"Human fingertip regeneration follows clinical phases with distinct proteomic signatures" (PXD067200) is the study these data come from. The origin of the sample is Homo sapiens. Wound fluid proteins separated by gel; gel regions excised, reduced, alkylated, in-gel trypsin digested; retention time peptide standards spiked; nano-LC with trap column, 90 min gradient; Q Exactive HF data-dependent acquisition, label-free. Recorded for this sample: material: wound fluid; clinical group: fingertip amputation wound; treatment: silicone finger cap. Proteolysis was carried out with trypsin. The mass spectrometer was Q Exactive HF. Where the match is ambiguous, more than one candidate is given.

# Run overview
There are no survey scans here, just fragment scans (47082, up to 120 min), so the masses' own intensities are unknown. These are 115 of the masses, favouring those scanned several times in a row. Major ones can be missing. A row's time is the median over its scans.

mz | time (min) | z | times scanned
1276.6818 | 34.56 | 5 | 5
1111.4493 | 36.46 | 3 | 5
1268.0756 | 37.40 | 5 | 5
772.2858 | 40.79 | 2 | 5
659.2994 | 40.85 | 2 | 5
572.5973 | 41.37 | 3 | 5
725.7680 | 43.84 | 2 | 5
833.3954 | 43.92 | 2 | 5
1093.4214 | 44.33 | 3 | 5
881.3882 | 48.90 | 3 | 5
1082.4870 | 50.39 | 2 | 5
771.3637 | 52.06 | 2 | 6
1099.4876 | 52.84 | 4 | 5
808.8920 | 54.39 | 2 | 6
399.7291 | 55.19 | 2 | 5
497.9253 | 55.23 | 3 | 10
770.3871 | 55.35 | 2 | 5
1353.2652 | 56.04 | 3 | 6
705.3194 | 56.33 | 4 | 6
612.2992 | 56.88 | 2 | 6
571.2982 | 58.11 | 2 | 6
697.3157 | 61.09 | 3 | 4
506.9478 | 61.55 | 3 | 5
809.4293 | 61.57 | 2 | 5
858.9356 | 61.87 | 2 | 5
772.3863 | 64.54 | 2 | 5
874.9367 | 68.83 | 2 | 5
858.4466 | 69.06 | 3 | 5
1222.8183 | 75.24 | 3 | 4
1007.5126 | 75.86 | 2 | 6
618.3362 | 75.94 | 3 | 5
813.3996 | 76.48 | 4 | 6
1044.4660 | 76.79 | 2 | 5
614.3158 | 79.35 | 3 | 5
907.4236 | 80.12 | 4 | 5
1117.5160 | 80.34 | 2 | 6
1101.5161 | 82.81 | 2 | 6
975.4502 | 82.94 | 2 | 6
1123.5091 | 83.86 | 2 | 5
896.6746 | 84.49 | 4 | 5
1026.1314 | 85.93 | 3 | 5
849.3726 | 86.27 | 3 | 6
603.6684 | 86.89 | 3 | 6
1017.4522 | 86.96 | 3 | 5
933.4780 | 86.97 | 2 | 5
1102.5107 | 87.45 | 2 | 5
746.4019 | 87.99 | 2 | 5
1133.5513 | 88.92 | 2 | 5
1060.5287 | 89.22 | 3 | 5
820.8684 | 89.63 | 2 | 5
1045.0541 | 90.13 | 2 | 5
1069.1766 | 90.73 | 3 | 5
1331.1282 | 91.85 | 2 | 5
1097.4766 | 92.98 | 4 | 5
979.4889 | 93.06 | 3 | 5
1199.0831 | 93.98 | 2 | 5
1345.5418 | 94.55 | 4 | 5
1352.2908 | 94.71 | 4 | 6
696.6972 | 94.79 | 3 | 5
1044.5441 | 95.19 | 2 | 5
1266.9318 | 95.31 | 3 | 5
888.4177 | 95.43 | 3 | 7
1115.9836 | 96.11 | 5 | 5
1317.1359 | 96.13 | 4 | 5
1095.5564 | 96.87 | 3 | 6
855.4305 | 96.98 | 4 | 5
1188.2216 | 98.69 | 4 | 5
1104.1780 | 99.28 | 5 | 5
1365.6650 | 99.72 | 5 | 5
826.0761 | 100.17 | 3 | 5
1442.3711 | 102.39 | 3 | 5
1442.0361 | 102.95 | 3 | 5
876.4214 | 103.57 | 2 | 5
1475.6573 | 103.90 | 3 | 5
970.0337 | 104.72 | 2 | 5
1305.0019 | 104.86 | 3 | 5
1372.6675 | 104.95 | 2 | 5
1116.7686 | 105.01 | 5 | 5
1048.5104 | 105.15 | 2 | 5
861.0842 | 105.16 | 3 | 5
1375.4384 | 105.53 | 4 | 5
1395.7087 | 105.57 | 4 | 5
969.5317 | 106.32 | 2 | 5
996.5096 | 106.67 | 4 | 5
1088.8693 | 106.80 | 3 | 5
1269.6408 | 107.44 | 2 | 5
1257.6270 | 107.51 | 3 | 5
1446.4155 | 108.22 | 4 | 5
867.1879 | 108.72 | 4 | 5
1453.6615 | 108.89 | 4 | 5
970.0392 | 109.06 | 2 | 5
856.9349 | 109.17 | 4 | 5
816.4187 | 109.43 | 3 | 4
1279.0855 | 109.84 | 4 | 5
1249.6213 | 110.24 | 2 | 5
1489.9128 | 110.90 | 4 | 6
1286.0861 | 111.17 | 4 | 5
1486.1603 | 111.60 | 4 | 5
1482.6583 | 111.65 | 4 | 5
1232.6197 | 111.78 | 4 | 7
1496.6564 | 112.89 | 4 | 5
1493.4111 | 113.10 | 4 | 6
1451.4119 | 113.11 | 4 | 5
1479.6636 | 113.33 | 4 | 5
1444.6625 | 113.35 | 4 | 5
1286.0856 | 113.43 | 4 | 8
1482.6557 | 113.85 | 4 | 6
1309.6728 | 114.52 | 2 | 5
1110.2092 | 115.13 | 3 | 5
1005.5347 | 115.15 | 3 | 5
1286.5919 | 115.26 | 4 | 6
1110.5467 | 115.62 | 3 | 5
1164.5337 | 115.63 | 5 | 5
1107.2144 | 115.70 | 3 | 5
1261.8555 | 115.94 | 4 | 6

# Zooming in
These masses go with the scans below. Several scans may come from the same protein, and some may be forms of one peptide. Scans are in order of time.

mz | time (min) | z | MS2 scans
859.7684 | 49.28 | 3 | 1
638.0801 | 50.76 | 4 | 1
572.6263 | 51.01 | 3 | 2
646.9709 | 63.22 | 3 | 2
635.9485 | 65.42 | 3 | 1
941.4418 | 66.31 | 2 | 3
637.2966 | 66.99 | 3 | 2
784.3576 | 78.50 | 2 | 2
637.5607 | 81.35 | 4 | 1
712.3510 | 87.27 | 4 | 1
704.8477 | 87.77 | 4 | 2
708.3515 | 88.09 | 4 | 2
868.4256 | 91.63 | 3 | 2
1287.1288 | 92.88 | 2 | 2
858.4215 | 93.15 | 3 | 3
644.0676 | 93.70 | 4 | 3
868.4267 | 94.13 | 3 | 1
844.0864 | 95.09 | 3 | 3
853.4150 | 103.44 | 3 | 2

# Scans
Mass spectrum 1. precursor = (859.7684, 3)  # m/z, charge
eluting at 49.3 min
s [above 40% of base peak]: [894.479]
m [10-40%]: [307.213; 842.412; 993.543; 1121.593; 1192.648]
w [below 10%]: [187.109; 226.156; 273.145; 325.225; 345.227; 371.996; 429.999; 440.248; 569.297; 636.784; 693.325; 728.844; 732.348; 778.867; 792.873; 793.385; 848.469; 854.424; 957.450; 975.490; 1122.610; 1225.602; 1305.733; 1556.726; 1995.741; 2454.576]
Labelled peaks: 345.227 y3 +VAR, 894.479 y8, 993.543 y9 +V, 1121.593 y10 +Q, 1192.648 y11 +A, 1305.733 y12 +L, 226.156 b2 +KP, 325.225 b3 +V, 440.248 b4 +D, 569.297 b5 +E, 732.348 b6 +Y, 975.490 b8 +KD, 636.784 b10²⁺ +C[Carbamidomethyl]H, 693.325 b11²⁺ +L, 728.844 b12²⁺ +A, 792.873 b13²⁺ +Q, 842.412 b14²⁺ +V, 793.385 y14-NH3²⁺, 307.213 b3-H2O, 957.450 b8-H2O
Interpretation: KPVDEYKDC[Carbamidomethyl]HLAQVPS[Formyl]HTVVAR
Assignment confidence: 0.50
Competing matches: KPVDEYKDC[Carbamidomethyl]HLAQVPSHT[Formyl]VVAR (0.35); something unlisted (0.15)
Source protein: Serotransferrin (TF, P02787)

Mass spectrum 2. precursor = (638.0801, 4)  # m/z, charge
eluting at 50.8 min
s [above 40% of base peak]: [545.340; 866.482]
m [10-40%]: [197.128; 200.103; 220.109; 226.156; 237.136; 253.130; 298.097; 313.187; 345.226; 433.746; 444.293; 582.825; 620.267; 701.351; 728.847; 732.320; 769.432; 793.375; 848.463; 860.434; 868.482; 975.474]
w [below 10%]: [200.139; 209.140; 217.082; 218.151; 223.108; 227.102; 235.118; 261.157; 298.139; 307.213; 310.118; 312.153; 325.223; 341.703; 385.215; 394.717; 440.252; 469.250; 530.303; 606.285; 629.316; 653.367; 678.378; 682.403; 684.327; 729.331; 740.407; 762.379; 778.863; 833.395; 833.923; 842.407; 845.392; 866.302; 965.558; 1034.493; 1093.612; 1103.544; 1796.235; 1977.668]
Labelled peaks: 345.226 y3 +VAR, 444.293 y4 +V, 545.340 y5 +T, 682.403 y6 +H, 341.703 y6²⁺, 769.432 y7 +S, 385.215 y7²⁺, 866.482 y8 +P, 433.746 y8²⁺, 965.558 y9 +V, 1093.612 y10 +Q, 582.825 y11²⁺ +A, 226.156 b2 +KP, 325.223 b3 +V, 440.252 b4 +D, 860.434 b7 +EYK, 975.474 b8 +D, 728.847 b12²⁺, 842.407 b14²⁺ +QV, 848.463 y8-H2O, 307.213 b3-H2O, 684.327 b11-H2O²⁺, 833.395 b14-H2O²⁺, 197.128 int PV, 200.103 int AQ, 298.097 int C[Carbamidomethyl]H, 312.153 int PVD, 313.187 int LAQ
Interpretation: KPVDEYKDC[Carbamidomethyl]HLAQVPSHTVVAR
Assignment confidence: 0.99
Source protein: Serotransferrin (TF, P02787)

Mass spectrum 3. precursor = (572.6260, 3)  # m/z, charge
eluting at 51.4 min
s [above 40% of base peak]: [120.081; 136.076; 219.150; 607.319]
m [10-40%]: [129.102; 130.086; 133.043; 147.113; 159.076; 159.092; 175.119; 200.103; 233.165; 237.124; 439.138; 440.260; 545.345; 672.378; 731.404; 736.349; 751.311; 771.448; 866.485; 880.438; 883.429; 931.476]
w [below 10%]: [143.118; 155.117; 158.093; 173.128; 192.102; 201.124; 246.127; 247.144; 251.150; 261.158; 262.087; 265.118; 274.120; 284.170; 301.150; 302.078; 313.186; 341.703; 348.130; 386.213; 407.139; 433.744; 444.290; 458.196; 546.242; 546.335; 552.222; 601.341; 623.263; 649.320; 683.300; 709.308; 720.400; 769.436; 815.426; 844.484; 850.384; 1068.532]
Compared with scan 2, this peptide measures about 833.44 Da lighter. Shared peaks include scan 2's y4, y5, y6²⁺, y7, y8 and y8²⁺.
Labelled peaks: 175.119 y1 +R, 444.290 y4 +VVA, 545.345 y5 +T, 341.703 y6²⁺ +H, 769.436 y7 +S, 866.485 y8 +P, 433.744 y8²⁺, 302.078 b2 +[Delta:H(2)C(2)]-DC[Carbamidomethyl], 439.138 b3 +H, 552.222 b4 +L, 623.263 b5 +A, 751.311 b6 +Q, 850.384 b7 +V, 158.093 y1-NH3, 133.043 C(cam) immonium
Interpretation: [Delta:H(2)C(2)]-DC[Carbamidomethyl]HLAQVPSHTVVAR
Assignment confidence: 0.80
Competing matches: something unlisted (0.20)
Source protein: Serotransferrin (TF, P02787), if the peptide is right

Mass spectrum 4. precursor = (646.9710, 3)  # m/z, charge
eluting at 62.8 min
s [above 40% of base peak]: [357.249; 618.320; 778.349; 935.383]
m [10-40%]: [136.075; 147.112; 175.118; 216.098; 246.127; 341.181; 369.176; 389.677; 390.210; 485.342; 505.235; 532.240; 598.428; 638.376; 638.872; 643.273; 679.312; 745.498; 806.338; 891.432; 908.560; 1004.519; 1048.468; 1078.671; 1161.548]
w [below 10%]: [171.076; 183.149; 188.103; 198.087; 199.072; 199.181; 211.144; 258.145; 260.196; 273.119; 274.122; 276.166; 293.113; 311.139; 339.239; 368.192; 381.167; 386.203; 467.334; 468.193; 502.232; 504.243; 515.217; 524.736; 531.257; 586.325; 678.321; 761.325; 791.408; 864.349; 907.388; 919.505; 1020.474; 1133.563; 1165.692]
Labelled peaks: 175.118 y1 +R, 276.166 y2 +T, 390.210 y3 +N, 505.235 y4 +D, 618.320 y5 +L, 778.349 y6 +C[Carbamidomethyl], 389.677 y6²⁺, 891.432 y7 +L, 1004.519 y8 +L, 1133.563 y9 +E, 515.217 b4, 643.273 b5 +Q, 806.338 b6 +Y, 935.383 b7 +E, 468.193 b7²⁺, 1048.468 b8 +L, 524.736 b8²⁺, 1161.548 b9 +L, 761.325 y6-NH3, 381.167 y6-NH3²⁺, 216.098 a2, 907.388 a7, 1020.474 a8, 246.127 int LC[Carbamidomethyl]-CO, 274.122 int LC[Carbamidomethyl], 293.113 int YE, 502.232 int LC[Carbamidomethyl]LD, 136.075 Y immonium
Interpretation: AD[Carbamidomethyl]RDQYELLC[Carbamidomethyl]LDNTR
Assignment confidence: 0.35
Competing matches: ADRD[Carbamidomethyl]QYELLC[Carbamidomethyl]LDNTR (0.35); [Carbamidomethyl]-ADRDQYELLC[Carbamidomethyl]LDNTR (0.05); something unlisted (0.25)
Source protein: Serotransferrin (TF, P02787), if the peptide is right

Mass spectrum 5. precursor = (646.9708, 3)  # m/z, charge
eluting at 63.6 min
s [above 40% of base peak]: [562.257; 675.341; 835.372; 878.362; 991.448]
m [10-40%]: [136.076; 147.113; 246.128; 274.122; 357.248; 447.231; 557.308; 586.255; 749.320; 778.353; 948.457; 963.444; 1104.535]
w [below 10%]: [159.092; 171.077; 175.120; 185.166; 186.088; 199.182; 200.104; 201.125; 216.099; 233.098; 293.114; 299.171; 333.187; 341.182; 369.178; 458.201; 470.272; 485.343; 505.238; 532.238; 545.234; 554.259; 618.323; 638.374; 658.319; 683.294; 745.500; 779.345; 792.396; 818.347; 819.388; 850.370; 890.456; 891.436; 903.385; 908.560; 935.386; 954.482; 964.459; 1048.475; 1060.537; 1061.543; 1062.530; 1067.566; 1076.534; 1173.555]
Labelled peaks: -
Interpretation: no reliable match

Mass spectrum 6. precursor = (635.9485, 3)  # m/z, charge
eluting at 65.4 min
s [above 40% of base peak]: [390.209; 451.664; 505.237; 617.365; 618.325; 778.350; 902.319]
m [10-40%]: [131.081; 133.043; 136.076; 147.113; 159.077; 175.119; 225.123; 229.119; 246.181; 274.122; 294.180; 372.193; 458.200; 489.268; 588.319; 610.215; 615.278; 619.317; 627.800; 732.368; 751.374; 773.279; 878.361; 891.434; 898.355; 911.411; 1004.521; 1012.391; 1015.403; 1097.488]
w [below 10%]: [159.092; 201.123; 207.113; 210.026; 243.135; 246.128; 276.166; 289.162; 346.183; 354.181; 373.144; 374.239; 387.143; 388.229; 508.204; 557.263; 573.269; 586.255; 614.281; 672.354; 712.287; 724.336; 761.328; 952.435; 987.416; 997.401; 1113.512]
Labelled peaks: 175.119 y1 +R, 276.166 y2 +T, 390.209 y3 +N, 505.237 y4 +D, 618.325 y5 +L, 778.350 y6 +C[Carbamidomethyl], 891.434 y7 +L, 1004.521 y8 +L, 610.215 b5, 773.279 b6 +Y, 387.143 b6²⁺, 902.319 b7 +E, 451.664 b7²⁺, 1015.403 b8 +L, 508.204 b8²⁺, 761.328 y6-NH3, 997.401 b8-H2O, 159.077 a2, 987.416 a8, 201.123 int LD-CO, 225.123 int EL-H2O, 229.119 int LD, 243.135 int EL, 246.128 int LC[Carbamidomethyl]-CO, 274.122 int LC[Carbamidomethyl], 133.043 C(cam) immonium, 136.076 Y immonium
Interpretation: ADRDQYELLC[Carbamidomethyl]LDNTR with an aluminium ion in place of three protons (+23.958 Da) (unlocalised)
Assignment confidence: 0.90
Source protein: Serotransferrin (TF, P02787)

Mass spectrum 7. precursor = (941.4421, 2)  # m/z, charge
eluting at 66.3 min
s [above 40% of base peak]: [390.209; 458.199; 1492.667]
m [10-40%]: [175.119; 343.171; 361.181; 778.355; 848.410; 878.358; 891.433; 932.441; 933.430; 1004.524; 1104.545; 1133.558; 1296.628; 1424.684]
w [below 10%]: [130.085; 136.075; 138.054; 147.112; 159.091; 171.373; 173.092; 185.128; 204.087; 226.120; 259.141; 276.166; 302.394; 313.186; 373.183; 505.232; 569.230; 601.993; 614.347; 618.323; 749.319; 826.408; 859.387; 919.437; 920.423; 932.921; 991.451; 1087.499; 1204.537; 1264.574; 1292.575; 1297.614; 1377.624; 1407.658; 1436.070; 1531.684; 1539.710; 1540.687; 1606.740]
Against scan 6, this peptide measures about 23.95 Da lighter. The peaks in common include that scan's y1, y2, y3, y4, y5, y6, y7 and y8. Shifted by that mass: that scan's b6 to 749.319, b7 to 878.358, b8 to 991.451.
Labelled peaks: 175.119 y1 +R, 276.166 y2 +T, 390.209 y3 +N, 505.232 y4 +D, 618.323 y5 +L, 778.355 y6 +C[Carbamidomethyl], 891.433 y7 +L, 1004.524 y8 +L, 1133.558 y9 +E, 1296.628 y10 +Y, 1424.684 y11 +Q, 1539.710 y12 +D, 848.410 y13²⁺ +R, 343.171 b3 +ADR, 458.199 b4 +D, 749.319 b6 +QY, 878.358 b7 +E, 991.451 b8 +L, 1104.545 b9 +L, 1264.574 b10 +C[Carbamidomethyl], 1377.624 b11 +L, 1492.667 b12 +D, 1606.740 b13 +N, 259.141 y2-NH3, 373.183 y3-NH3, 1407.658 y11-NH3, 569.230 b5-NH3, 1087.499 b9-NH3, 932.441 precursor-H2O²⁺, 932.921 precursor-NH3²⁺, 136.075 Y immonium, 933.430 precursor-NH3²⁺+i
Interpretation: ADRDQYELLC[Carbamidomethyl]LDNTR
Assignment confidence: 0.99
Source protein: Serotransferrin (TF, P02787)

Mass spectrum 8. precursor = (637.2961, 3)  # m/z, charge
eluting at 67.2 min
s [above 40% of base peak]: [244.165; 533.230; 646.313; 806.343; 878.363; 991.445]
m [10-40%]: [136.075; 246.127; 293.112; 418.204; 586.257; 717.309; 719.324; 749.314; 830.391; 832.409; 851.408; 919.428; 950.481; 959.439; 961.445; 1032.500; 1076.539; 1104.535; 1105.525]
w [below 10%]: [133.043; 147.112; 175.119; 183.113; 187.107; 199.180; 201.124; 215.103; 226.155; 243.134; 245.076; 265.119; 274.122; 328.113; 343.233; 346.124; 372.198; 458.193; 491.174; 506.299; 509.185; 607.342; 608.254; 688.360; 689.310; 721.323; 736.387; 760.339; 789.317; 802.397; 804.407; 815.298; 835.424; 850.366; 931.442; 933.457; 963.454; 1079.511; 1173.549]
Compared with scan 7, this peptide measures about 28.00 Da heavier. The peaks in common include scan 7's b6, b7, b8, b9 and y1. Moved by the same mass: that scan's y3 to 418.204, y4 to 533.230, y5 to 646.313, y6 to 806.343, y7 to 919.428.
Labelled peaks: 175.119 y1 +R, 418.204 y3 +NT[Formyl], 533.230 y4 +D, 646.313 y5 +L, 806.343 y6 +C[Carbamidomethyl], 919.428 y7 +L, 586.257 b5, 749.314 b6 +Y, 878.363 b7 +E, 991.445 b8 +L, 1104.535 b9 +L, 789.317 y6-NH3, 721.323 a6, 850.366 a7, 963.454 a8, 1076.539 a9, 243.134 int EL, 246.127 int LC[Carbamidomethyl]-CO, 265.119 int YE-CO, 274.122 int LC[Carbamidomethyl], 293.112 int YE, 133.043 C(cam) immonium, 136.075 Y immonium
Interpretation: ADRDQYELLC[Carbamidomethyl]LDNT[Formyl]R
Assignment confidence: 0.85
Competing matches: something unlisted (0.15)
Source protein: Serotransferrin (TF, P02787)

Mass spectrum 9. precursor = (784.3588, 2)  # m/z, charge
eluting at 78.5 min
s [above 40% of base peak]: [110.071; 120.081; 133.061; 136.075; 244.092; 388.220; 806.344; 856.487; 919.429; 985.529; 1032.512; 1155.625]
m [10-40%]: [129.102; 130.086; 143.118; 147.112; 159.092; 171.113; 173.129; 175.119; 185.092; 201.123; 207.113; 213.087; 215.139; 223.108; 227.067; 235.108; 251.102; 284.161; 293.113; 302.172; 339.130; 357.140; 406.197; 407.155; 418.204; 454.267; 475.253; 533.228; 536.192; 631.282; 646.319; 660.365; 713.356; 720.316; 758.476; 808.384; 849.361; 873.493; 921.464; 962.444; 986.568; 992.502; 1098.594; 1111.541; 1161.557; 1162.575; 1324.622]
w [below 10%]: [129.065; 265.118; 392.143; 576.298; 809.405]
Compared with scan 8, this peptide measures about 342.16 Da lighter. Recurring here: that scan's y1, y3, y4, y5, y6 and y7. Shifted by that mass: scan 8's b5 to 244.092 (b2 here), b6 to 407.155 (b3 here), b7 to 536.192 (b4 here).
Labelled peaks: 175.119 y1 +R, 418.204 y3 +NT[Formyl], 533.228 y4 +D, 646.319 y5 +L, 806.344 y6 +C[Carbamidomethyl], 919.429 y7 +L, 1032.512 y8 +L, 1161.557 y9 +E, 1324.622 y10 +Y, 244.092 b2 +DQ, 407.155 b3 +Y, 536.192 b4 +E, 227.067 b2-NH3, 406.197 int YEL, 136.075 Y immonium
Interpretation: DQYELLC[Carbamidomethyl]LDNT[Formyl]R
Assignment confidence: 0.90
Source protein: Serotransferrin (TF, P02787)

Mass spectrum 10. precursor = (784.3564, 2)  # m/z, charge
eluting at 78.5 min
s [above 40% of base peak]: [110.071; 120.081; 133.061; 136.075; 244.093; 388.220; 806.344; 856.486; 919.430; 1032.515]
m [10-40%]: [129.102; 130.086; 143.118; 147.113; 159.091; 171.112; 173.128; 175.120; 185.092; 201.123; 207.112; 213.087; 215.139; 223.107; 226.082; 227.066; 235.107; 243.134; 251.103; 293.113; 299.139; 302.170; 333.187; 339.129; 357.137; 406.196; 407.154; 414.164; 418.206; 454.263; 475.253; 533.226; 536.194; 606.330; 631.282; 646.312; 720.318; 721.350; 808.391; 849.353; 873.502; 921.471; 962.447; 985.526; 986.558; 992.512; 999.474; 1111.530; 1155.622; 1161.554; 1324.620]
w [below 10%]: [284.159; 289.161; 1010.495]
Same precursor as scan 9 and at about the same time. Recurring here: that scan's y3, y4, y5, y6, y7, y8, y9 and y10.
Labelled peaks: 175.120 y1 +R, 418.206 y3 +NT[Formyl], 533.226 y4 +D, 646.312 y5 +L, 806.344 y6 +C[Carbamidomethyl], 919.430 y7 +L, 1032.515 y8 +L, 1161.554 y9 +E, 1324.620 y10 +Y, 244.093 b2 +DQ, 407.154 b3 +Y, 536.194 b4 +E, 226.082 b2-H2O, 227.066 b2-NH3, 631.282 b5-H2O, 406.196 int YEL, 136.075 Y immonium
Interpretation: DQYELLC[Carbamidomethyl]LDNT[Formyl]R
Assignment confidence: 0.85
Competing matches: something unlisted (0.15)
Source protein: Serotransferrin (TF, P02787)

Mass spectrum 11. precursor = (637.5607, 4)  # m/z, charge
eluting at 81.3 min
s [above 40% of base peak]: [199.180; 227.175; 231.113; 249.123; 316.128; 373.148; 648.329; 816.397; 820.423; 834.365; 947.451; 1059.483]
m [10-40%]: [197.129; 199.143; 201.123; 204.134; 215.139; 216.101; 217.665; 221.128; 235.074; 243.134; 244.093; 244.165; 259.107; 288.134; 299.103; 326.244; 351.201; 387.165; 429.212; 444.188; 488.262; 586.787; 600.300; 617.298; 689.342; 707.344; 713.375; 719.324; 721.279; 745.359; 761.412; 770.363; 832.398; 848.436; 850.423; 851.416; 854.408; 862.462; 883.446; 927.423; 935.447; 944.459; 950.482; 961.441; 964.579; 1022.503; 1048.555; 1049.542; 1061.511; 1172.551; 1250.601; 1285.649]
Labelled peaks: 204.134 y2 +GK, 351.201 y3 +F, 488.262 y4 +H, 617.298 y5 +E, 745.359 y6 +Q, 249.123 y6³⁺, 816.397 y7 +A, 944.459 y8 +Q, 1059.483 y9 +N[Deamidated], 1172.551 y10 +L, 586.787 y10²⁺, 1285.649 y11 +L, 235.074 b2 +SM[Oxidation], 721.279 b7, 834.365 b8 +L, 947.451 b9 +I, 927.423 y8-NH3, 848.436 y14-H2O²⁺, 770.363 b8-CH4SO, 883.446 b9-CH4SO, 429.212 int IWE
Interpretation: SM[Oxidation]GGKEDLIWELLN[Deamidated]QAQEHFGK
Assignment confidence: 0.95
Source protein: Serotransferrin (TF, P02787)

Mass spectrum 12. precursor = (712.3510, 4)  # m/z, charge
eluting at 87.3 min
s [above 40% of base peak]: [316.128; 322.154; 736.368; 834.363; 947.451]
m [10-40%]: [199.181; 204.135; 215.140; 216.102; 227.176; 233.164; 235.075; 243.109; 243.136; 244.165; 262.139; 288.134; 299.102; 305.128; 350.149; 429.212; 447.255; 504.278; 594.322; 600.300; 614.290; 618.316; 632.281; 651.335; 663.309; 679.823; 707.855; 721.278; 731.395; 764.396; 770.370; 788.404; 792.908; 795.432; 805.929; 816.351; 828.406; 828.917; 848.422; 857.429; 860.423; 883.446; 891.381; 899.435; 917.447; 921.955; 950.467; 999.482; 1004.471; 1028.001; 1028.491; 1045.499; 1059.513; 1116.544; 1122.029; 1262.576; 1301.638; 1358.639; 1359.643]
Labelled peaks: 262.139 y2 +DK, 447.255 y4 +GK, 594.322 y5 +F, 788.404 y6 +H[Carbamidomethyl], 917.447 y7 +E, 1045.499 y8 +Q, 1116.544 y9 +A, 1358.639 y11 +NQ, 679.823 y11²⁺, 736.368 y12²⁺ +L, 792.908 y13²⁺ +L, 857.429 y14²⁺ +E, 950.467 y15²⁺ +W, 235.075 b2 +SM[Oxidation], 721.278 b7, 834.363 b8 +L, 947.451 b9 +I, 1262.576 b11 +WE, 899.435 y7-H2O, 1028.491 y8-NH3, 614.290 y10-NH3²⁺, 848.422 y14-H2O²⁺, 770.370 b8-CH4SO, 816.351 b8-H2O, 883.446 b9-CH4SO, 707.855 precursor-H2O⁴⁺, 199.181 int LI-CO, 227.176 int LI, 243.109 int NQ, 288.134 int WE-CO, 316.128 int WE, 429.212 int IWE, 1359.643 y11+i
Interpretation: SM[Oxidation]GGKEDLIWELLNQAQEH[Carbamidomethyl]FGKDK
Assignment confidence: 0.40
Competing matches: SM[Oxidation]GGKEDLIWELLNQAQEHFGK[Carbamidomethyl]DK (0.25); SM[Oxidation]GGKEDLIWELLNQAQE[Carbamidomethyl]HFGKDK (0.05); something unlisted (0.30)
Source protein: Serotransferrin (TF, P02787), if the peptide is right

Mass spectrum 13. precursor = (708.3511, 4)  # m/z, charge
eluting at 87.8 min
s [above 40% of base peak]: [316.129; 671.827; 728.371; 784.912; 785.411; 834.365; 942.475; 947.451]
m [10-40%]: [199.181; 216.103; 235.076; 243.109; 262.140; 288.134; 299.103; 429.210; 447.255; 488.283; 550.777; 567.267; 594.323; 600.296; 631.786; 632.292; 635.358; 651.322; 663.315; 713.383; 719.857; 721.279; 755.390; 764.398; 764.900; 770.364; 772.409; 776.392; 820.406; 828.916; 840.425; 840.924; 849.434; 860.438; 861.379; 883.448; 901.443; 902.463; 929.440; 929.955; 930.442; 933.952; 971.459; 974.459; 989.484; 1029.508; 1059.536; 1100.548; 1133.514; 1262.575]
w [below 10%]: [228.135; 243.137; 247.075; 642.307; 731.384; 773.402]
Labelled peaks: 262.140 y2 +DK, 447.255 y4 +GK, 594.323 y5 +F, 731.384 y6 +H, 860.438 y7 +E, 1059.536 y9 +AQ, 651.322 y11²⁺ +NQ, 764.398 y13²⁺ +LL, 828.916 y14²⁺ +E, 713.383 y6-H2O, 642.307 y11-H2O²⁺, 755.390 y13-H2O²⁺, 820.406 y14-NH3²⁺, 971.459 b9-NH3, 764.900 y13²⁺+i
Interpretation: [Carbamidomethyl]-SMGGKEDLIWELLNQAQEHFGKDK
Assignment confidence: 0.25
Competing matches: SMGGK[Carbamidomethyl]EDLIWELLNQAQEHFGKDK (0.05); something unlisted (0.70)
Source protein: Serotransferrin (TF, P02787), if the peptide is right

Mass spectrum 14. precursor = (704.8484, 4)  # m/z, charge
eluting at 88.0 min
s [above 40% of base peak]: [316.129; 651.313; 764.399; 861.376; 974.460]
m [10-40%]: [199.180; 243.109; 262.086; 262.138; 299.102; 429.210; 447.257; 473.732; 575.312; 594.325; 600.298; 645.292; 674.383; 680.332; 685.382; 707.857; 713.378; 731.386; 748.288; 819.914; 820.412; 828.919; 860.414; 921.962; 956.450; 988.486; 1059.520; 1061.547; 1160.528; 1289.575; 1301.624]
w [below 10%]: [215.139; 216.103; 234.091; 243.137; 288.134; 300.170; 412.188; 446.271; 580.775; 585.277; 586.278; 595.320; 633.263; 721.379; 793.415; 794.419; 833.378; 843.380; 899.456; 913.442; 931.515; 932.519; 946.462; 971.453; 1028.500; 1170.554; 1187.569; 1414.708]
Labelled peaks: 262.138 y2 +DK, 447.257 y4 +GK, 594.325 y5 +F, 731.386 y6 +H, 860.414 y7 +E, 988.486 y8 +Q, 1059.520 y9 +A, 1187.569 y10 +Q, 1301.624 y11 +N, 651.313 y11²⁺, 1414.708 y12 +L, 707.857 y12²⁺, 764.399 y13²⁺ +L, 828.919 y14²⁺ +E, 921.962 y15²⁺ +W, 262.086 b2 +[Carbamyl]-SM, 633.263 b6, 748.288 b7 +D, 861.376 b8 +L, 974.460 b9 +I, 1160.528 b10 +W, 580.775 b10²⁺, 1289.575 b11 +E, 645.292 b11²⁺, 713.378 y6-H2O, 971.453 y8-NH3, 1170.554 y10-NH3, 819.914 y14-H2O²⁺, 820.412 y14-NH3²⁺, 913.442 y15-NH3²⁺, 843.380 b8-H2O, 956.450 b9-H2O, 234.091 a2, 833.378 a8, 946.462 a9, 243.109 int NQ, 288.134 int WE-CO, 300.170 int IW, 316.129 int WE, 429.210 int IWE
Interpretation: [Carbamyl]-SMGGKEDLIWELLNQAQEHFGKDK
Assignment confidence: 0.55
Competing matches: something unlisted (0.45)
Source protein: Serotransferrin (TF, P02787), if the peptide is right

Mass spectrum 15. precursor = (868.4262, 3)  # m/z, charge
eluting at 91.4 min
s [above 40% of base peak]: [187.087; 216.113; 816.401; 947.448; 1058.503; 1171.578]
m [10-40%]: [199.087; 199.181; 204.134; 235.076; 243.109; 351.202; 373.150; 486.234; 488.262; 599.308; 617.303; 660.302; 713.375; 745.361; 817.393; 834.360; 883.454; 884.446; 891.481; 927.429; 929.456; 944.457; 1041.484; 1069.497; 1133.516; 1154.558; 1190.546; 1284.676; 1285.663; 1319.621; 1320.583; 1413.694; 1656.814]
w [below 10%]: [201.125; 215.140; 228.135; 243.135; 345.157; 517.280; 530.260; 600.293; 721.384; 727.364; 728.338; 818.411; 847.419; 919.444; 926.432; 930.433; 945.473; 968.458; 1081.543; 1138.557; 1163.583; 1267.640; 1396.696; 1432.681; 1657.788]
Compared with scan 11, the neutral mass is about 56.04 Da heavier. Recurring here: that scan's b9, y2, y3, y4, y5, y6, y7 and y8.
Labelled peaks: 204.134 y2 +GK, 351.202 y3 +F, 488.262 y4 +H, 617.303 y5 +E, 745.361 y6 +Q, 816.401 y7 +A, 944.457 y8 +Q, 1058.503 y9 +N, 1171.578 y10 +L, 1284.676 y11 +L, 1656.814 y13 +WE[Carbamidomethyl], 235.076 b2 +SM[Oxidation], 834.360 b8, 947.448 b9 +I, 1133.516 b10 +W, 660.302 b11²⁺ +E[Carbamidomethyl], 1432.681 b12 +L, 728.338 y6-NH3, 927.429 y8-NH3, 1041.484 y9-NH3, 1154.558 y10-NH3, 1267.640 y11-NH3, 883.454 b9-CH4SO, 930.433 b9-NH3, 228.135 int LN, 243.109 int NQ, 345.157 int WE[Carbamidomethyl]-CO, 373.150 int WE[Carbamidomethyl], 486.234 int IWE[Carbamidomethyl]
Interpretation: SM[Oxidation]GGKEDLIWE[Carbamidomethyl]LLNQAQEHFGK
Assignment confidence: 0.60
Competing matches: something unlisted (0.40)
Source protein: Serotransferrin (TF, P02787), if the peptide is right

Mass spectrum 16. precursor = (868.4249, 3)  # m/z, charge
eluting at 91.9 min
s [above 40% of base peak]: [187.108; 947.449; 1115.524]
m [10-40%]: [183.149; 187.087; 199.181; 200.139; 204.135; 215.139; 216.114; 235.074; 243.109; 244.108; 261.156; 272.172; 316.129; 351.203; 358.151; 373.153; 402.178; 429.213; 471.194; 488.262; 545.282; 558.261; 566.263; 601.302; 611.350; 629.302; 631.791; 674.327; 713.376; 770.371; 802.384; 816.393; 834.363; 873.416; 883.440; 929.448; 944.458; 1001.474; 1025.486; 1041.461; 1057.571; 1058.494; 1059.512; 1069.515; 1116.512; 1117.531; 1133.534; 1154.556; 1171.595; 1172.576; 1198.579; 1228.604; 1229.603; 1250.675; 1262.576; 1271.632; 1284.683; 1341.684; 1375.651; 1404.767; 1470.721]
Labelled peaks: 204.135 y2 +GK, 351.203 y3 +F, 545.282 y4 +H[Carbamidomethyl], 674.327 y5 +E, 802.384 y6 +Q, 873.416 y7 +A, 1001.474 y8 +Q, 1115.524 y9 +N, 558.261 y9²⁺, 1228.604 y10 +L, 1341.684 y11 +L, 1470.721 y12 +E, 235.074 b2 +SM[Oxidation], 834.363 b8, 947.449 b9 +I, 1133.534 b10 +W, 1262.576 b11 +E, 631.791 b11²⁺, 1375.651 b12 +L, 187.108 y2-NH3, 770.371 b8-CH4SO, 929.448 b9-H2O, 1116.512 b10-NH3, 1198.579 b11-CH4SO, 243.109 int NQ, 316.129 int WE, 429.213 int IWE, 1229.603 y10+i
Interpretation: SM[Oxidation]GGKEDLIWELLNQAQEH[Carbamidomethyl]FGK
Assignment confidence: 0.45
Competing matches: SM[Oxidation]GGKEDLIWELLNQAQE[Carbamidomethyl]HFGK (0.20); SM[Oxidation]GGKEDLIWELLNQAQEHFGK[Carbamidomethyl] (0.10); something unlisted (0.25)
Source protein: Serotransferrin (TF, P02787), if the peptide is right

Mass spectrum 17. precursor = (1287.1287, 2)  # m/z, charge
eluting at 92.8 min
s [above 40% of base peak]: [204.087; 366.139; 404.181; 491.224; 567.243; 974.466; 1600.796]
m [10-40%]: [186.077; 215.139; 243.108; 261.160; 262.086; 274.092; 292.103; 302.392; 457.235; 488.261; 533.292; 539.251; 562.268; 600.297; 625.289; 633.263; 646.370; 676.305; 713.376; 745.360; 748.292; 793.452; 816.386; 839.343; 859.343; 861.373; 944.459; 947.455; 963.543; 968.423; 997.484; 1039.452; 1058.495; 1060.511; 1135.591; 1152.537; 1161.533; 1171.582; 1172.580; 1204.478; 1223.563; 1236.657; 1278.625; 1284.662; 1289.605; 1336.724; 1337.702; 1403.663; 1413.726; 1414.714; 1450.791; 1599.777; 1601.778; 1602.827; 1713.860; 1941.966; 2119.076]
Labelled peaks: 488.261 y4, 745.360 y6 +QE, 816.386 y7 +A, 944.459 y8 +Q, 1058.495 y9 +N, 1171.582 y10 +L, 1284.662 y11 +L, 1413.726 y12 +E, 1599.777 y13 +W, 262.086 b2 +[Carbamyl]-SM, 633.263 b6, 748.292 b7 +D, 861.373 b8 +L, 974.466 b9 +I, 1289.605 b11 +WE, 1278.625 precursor-NH3²⁺, 1172.580 y10+i
Interpretation: [Carbamyl]-SMGGKEDLIWELLNQAQEHFGK
Assignment confidence: 0.45
Competing matches: SMGGK[Carbamyl]EDLIWELLNQAQEHFGK (0.05); something unlisted (0.50)
Source protein: Serotransferrin (TF, P02787), if the peptide is right

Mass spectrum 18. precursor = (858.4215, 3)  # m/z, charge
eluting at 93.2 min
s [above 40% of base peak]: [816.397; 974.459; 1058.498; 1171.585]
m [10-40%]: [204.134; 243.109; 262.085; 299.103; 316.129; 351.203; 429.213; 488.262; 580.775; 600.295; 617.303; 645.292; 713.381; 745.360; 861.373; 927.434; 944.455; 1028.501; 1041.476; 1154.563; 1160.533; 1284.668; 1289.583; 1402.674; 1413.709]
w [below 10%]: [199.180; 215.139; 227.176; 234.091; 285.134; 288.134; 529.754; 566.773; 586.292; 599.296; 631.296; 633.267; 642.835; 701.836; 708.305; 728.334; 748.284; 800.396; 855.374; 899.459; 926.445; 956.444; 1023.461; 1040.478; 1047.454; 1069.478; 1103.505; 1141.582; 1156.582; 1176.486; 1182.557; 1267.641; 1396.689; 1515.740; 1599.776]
Relative to scan 11, this peptide measures about 26.03 Da heavier. Shared peaks include that scan's y2, y3, y4, y5, y6, y7 and y8.
Labelled peaks: 204.134 y2 +GK, 351.203 y3 +F, 488.262 y4 +H, 617.303 y5 +E, 745.360 y6 +Q, 816.397 y7 +A, 944.455 y8 +Q, 1058.498 y9 +N, 529.754 y9²⁺, 1171.585 y10 +L, 586.292 y10²⁺, 1284.668 y11 +L, 642.835 y11²⁺, 1413.709 y12 +E, 1599.776 y13 +W, 800.396 y13²⁺, 1156.582 y20²⁺, 262.085 b2 +[Carbamyl]-SM, 633.267 b6, 748.284 b7 +D, 861.373 b8 +L, 974.459 b9 +I, 1160.533 b10 +W, 580.775 b10²⁺, 1289.583 b11 +E, 645.292 b11²⁺, 1402.674 b12 +L, 701.836 b12²⁺, 1515.740 b13 +L, 599.296 y5-H2O, 728.334 y6-NH3, 926.445 y8-H2O, 927.434 y8-NH3, 1040.478 y9-H2O, 1041.476 y9-NH3, 1154.563 y10-NH3, 1267.641 y11-NH3, 1396.689 y12-NH3, 956.444 b9-H2O, 1103.505 b19-NH3²⁺, 234.091 a2, 199.180 int LI-CO, 227.176 int LI, 243.109 int NQ, 285.134 int HF, 288.134 int WE-CO, 316.129 int WE, 429.213 int IWE
Interpretation: [Carbamyl]-SMGGKEDLIWELLNQAQEHFGK
Assignment confidence: 0.65
Competing matches: something unlisted (0.35)
Source protein: Serotransferrin (TF, P02787), if the peptide is right

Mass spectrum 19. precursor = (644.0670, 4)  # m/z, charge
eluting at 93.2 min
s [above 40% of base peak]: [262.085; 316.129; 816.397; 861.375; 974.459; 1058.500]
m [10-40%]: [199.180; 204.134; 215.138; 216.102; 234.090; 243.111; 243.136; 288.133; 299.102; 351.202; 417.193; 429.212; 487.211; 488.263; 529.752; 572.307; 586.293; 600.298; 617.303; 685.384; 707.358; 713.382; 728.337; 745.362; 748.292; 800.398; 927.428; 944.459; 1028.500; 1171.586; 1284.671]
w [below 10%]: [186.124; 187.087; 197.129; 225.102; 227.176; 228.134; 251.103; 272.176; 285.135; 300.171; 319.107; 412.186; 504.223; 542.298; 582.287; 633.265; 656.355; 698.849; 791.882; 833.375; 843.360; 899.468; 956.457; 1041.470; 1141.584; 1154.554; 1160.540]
Compared with scan 11, this peptide measures about 26.03 Da heavier. The peaks in common include scan 11's y2, y3, y4, y5, y6, y7 and y8.
Labelled peaks: 204.134 y2 +GK, 351.202 y3 +F, 488.263 y4 +H, 617.303 y5 +E, 745.362 y6 +Q, 816.397 y7 +A, 944.459 y8 +Q, 1058.500 y9 +N, 529.752 y9²⁺, 1171.586 y10 +L, 586.293 y10²⁺, 1284.671 y11 +L, 707.358 y12²⁺ +E, 800.398 y13²⁺ +W, 262.085 b2 +[Carbamyl]-SM, 319.107 b3 +G, 504.223 b5 +GK, 633.265 b6 +E, 748.292 b7 +D, 861.375 b8 +L, 974.459 b9 +I, 1160.540 b10 +W, 186.124 y2-H2O, 728.337 y6-NH3, 927.428 y8-NH3, 1041.470 y9-NH3, 1154.554 y10-NH3, 698.849 y12-NH3²⁺, 791.882 y13-NH3²⁺, 843.360 b8-H2O, 956.457 b9-H2O, 234.090 a2, 833.375 a8, 199.180 int LI-CO, 215.138 int EL-CO, 227.176 int LI, 228.134 int LN, 243.136 int EL, 272.176 int IW-CO, 285.135 int HF, 288.133 int WE-CO, 300.171 int IW, 316.129 int WE, 429.212 int IWE, 542.298 int LIWE
Interpretation: [Carbamyl]-SMGGKEDLIWELLNQAQEHFGK
Assignment confidence: 0.75
Competing matches: something unlisted (0.25)
Source protein: Serotransferrin (TF, P02787), if the peptide is right

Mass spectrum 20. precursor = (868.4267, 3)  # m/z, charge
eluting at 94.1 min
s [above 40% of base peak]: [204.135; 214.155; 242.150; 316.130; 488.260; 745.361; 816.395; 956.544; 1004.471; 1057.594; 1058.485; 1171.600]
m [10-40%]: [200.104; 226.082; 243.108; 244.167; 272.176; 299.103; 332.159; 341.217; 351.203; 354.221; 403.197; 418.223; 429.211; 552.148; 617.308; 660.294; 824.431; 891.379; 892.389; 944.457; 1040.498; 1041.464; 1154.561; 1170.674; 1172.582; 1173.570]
Labelled peaks: 204.135 y2 +GK, 351.203 y3 +F, 488.260 y4 +H, 617.308 y5 +E, 745.361 y6 +Q, 816.395 y7 +A, 944.457 y8 +Q, 1058.485 y9 +N, 1171.600 y10 +L, 891.379 b8, 1004.471 b9 +I, 660.294 b11²⁺ +WE, 1040.498 y9-H2O, 1041.464 y9-NH3, 1154.561 y10-NH3, 200.104 int QA, 243.108 int NQ, 316.130 int WE, 341.217 int LLN, 429.211 int IWE
Interpretation: [Carbamidomethyl]-SM[Oxidation]GGKEDLIWELLNQAQEHFGK
Assignment confidence: 0.40
Competing matches: SM[Oxidation]GGK[Carbamidomethyl]EDLIWELLNQAQEHFGK (0.15); SM[Oxidation]GGKED[Carbamidomethyl]LIWELLNQAQEHFGK (0.10); SM[Oxidation]GGKE[Carbamidomethyl]DLIWELLNQAQEHFGK (0.10); something unlisted (0.25)
Source protein: Serotransferrin (TF, P02787), if the peptide is right

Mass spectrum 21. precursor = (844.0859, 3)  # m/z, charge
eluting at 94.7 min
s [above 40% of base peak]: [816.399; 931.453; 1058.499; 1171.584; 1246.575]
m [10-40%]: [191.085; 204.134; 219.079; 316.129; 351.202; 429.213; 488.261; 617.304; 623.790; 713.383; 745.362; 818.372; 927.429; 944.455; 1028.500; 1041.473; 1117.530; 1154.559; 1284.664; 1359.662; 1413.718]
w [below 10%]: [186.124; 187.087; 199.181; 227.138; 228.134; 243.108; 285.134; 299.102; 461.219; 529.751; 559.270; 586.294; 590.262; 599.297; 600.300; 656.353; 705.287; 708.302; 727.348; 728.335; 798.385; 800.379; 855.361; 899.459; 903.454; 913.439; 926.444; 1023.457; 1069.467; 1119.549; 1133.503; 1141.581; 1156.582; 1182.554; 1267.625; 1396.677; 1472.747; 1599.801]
Against scan 11, the neutral mass is about 16.98 Da lighter. Shared peaks include scan 11's y2, y3, y4, y5, y6, y7 and y8.
Labelled peaks: 204.134 y2 +GK, 351.202 y3 +F, 488.261 y4 +H, 617.304 y5 +E, 745.362 y6 +Q, 816.399 y7 +A, 944.455 y8 +Q, 1058.499 y9 +N, 529.751 y9²⁺, 1171.584 y10 +L, 586.294 y10²⁺, 1284.664 y11 +L, 1413.718 y12 +E, 1599.801 y13 +W, 1156.582 y20²⁺, 219.079 b2 +SM, 461.219 b5 +GGK, 590.262 b6 +E, 705.287 b7 +D, 818.372 b8 +L, 931.453 b9 +I, 1117.530 b10 +W, 559.270 b10²⁺, 1246.575 b11 +E, 623.790 b11²⁺, 1359.662 b12 +L, 1472.747 b13 +L, 186.124 y2-H2O, 599.297 y5-H2O, 727.348 y6-H2O, 728.335 y6-NH3, 798.385 y7-H2O, 926.444 y8-H2O, 927.429 y8-NH3, 1041.473 y9-NH3, 1154.559 y10-NH3, 1267.625 y11-NH3, 1396.677 y12-NH3, 1119.549 y19-NH3²⁺, 913.439 b9-H2O, 191.085 a2, 903.454 a9, 228.134 int LN, 243.108 int NQ, 285.134 int HF, 316.129 int WE, 429.213 int IWE
Interpretation: SMGGKEDLIWELLNQAQEHFGK
Assignment confidence: 0.99
Source protein: Serotransferrin (TF, P02787)

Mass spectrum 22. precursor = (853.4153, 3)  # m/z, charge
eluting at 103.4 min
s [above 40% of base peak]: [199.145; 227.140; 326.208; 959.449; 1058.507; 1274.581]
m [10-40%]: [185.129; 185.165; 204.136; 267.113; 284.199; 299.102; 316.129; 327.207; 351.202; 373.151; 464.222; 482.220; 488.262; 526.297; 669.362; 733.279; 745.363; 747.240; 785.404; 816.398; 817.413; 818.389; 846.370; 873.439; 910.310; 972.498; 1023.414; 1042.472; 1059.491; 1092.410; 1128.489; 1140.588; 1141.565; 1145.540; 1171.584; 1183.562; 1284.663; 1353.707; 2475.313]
Relative to scan 21, the neutral mass is about 27.99 Da heavier. Recurring here: scan 21's y2, y3, y4, y6, y7, y9, y10 and y11. Shifted by that mass: that scan's b7 to 733.279, b8 to 846.370, b9 to 959.449, b10 to 1145.540, b11 to 1274.581.
Labelled peaks: 204.136 y2 +GK, 351.202 y3 +F, 488.262 y4 +H, 745.363 y6 +QE, 816.398 y7 +A, 1058.507 y9 +NQ, 1171.584 y10 +L, 1284.663 y11 +L, 733.279 b7, 846.370 b8 +L, 959.449 b9 +I, 1145.540 b10 +W, 1274.581 b11 +E, 464.222 y8-NH3²⁺, 1128.489 b10-NH3, 316.129 int WE
Interpretation: S[Formyl]MGGKEDLIWELLNQAQEHFGK
Assignment confidence: 0.70
Competing matches: [Formyl]-SMGGKEDLIWELLNQAQEHFGK (0.15); something unlisted (0.15)
Source protein: Serotransferrin (TF, P02787)

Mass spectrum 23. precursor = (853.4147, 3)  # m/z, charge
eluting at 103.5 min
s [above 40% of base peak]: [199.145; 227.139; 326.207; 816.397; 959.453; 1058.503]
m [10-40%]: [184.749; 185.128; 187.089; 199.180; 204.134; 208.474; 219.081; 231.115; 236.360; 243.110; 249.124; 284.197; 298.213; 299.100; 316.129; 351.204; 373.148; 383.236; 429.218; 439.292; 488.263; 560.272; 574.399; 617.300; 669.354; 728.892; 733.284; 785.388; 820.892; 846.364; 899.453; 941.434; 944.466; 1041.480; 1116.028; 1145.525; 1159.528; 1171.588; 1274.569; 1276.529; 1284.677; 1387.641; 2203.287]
Relative to scan 21, this peptide measures about 27.99 Da heavier. Shared peaks include scan 21's y3, y4, y5, y7, y8, y9, y10 and y11. Shifted by that mass: scan 21's b7 to 733.284, b8 to 846.364, b9 to 959.453, b10 to 1145.525, b11 to 1274.569.
Labelled peaks: 204.134 y2 +GK, 351.204 y3 +F, 488.263 y4 +H, 617.300 y5 +E, 816.397 y7 +AQ, 944.466 y8 +Q, 1058.503 y9 +N, 1171.588 y10 +L, 1284.677 y11 +L, 733.284 b7, 846.364 b8 +L, 959.453 b9 +I, 1145.525 b10 +W, 1274.569 b11 +E, 1387.641 b12 +L, 1041.480 y9-NH3, 941.434 b9-H2O, 219.081 a2
Interpretation: S[Formyl]MGGKEDLIWELLNQAQEHFGK
Assignment confidence: 0.55
Competing matches: [Formyl]-SMGGKEDLIWELLNQAQEHFGK (0.20); something unlisted (0.25)
Source protein: Serotransferrin (TF, P02787), if the peptide is right

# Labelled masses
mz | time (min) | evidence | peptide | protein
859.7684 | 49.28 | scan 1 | KPVDEYKDC[Carbamidomethyl]HLAQVPS[Formyl]HTVVAR (site uncertain) | TF
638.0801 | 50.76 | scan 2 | KPVDEYKDC[Carbamidomethyl]HLAQVPSHTVVAR | TF
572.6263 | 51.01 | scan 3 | [Delta:H(2)C(2)]-DC[Carbamidomethyl]HLAQVPSHTVVAR (uncertain) | TF, if the peptide is right
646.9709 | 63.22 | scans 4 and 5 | AD[Carbamidomethyl]RDQYELLC[Carbamidomethyl]LDNTR (only a guess) | TF, if the peptide is right
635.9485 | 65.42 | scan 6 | ADRDQYELLC[Carbamidomethyl]LDNTR + an aluminium ion in place of three protons (+23.958 Da) (site open) | TF
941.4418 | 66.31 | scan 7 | ADRDQYELLC[Carbamidomethyl]LDNTR | TF
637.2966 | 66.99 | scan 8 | ADRDQYELLC[Carbamidomethyl]LDNT[Formyl]R | TF
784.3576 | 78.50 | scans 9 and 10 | DQYELLC[Carbamidomethyl]LDNT[Formyl]R | TF
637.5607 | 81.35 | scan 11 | SM[Oxidation]GGKEDLIWELLN[Deamidated]QAQEHFGK | TF
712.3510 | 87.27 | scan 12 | SM[Oxidation]GGKEDLIWELLNQAQEH[Carbamidomethyl]FGKDK (only a guess) | TF, if the peptide is right
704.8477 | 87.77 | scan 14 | [Carbamyl]-SMGGKEDLIWELLNQAQEHFGKDK (uncertain) | TF, if the peptide is right
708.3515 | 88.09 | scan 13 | [Carbamidomethyl]-SMGGKEDLIWELLNQAQEHFGKDK (only a guess) | TF, if the peptide is right
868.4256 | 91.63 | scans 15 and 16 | SM[Oxidation]GGKEDLIWE[Carbamidomethyl]LLNQAQEHFGK (uncertain) | TF, if the peptide is right
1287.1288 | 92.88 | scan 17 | [Carbamyl]-SMGGKEDLIWELLNQAQEHFGK (only a guess) | TF, if the peptide is right
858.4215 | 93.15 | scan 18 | [Carbamyl]-SMGGKEDLIWELLNQAQEHFGK (uncertain) | TF, if the peptide is right
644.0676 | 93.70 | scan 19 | [Carbamyl]-SMGGKEDLIWELLNQAQEHFGK (uncertain) | TF, if the peptide is right
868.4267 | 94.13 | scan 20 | [Carbamidomethyl]-SM[Oxidation]GGKEDLIWELLNQAQEHFGK (only a guess) | TF, if the peptide is right
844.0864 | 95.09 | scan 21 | SMGGKEDLIWELLNQAQEHFGK | TF
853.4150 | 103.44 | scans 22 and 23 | S[Formyl]MGGKEDLIWELLNQAQEHFGK (site uncertain) | TF

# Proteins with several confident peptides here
- Scans 1, 2, 6, 7, 8, 9, 10, 11, 21 and 22: 4 peptides of Serotransferrin (TF, P02787). These scans cover residues 237-295 of its 698 residues. Scans 3, 4, 12, 13, 14, 15, 16, 17, 18, 19, 20 and 23 may belong here too.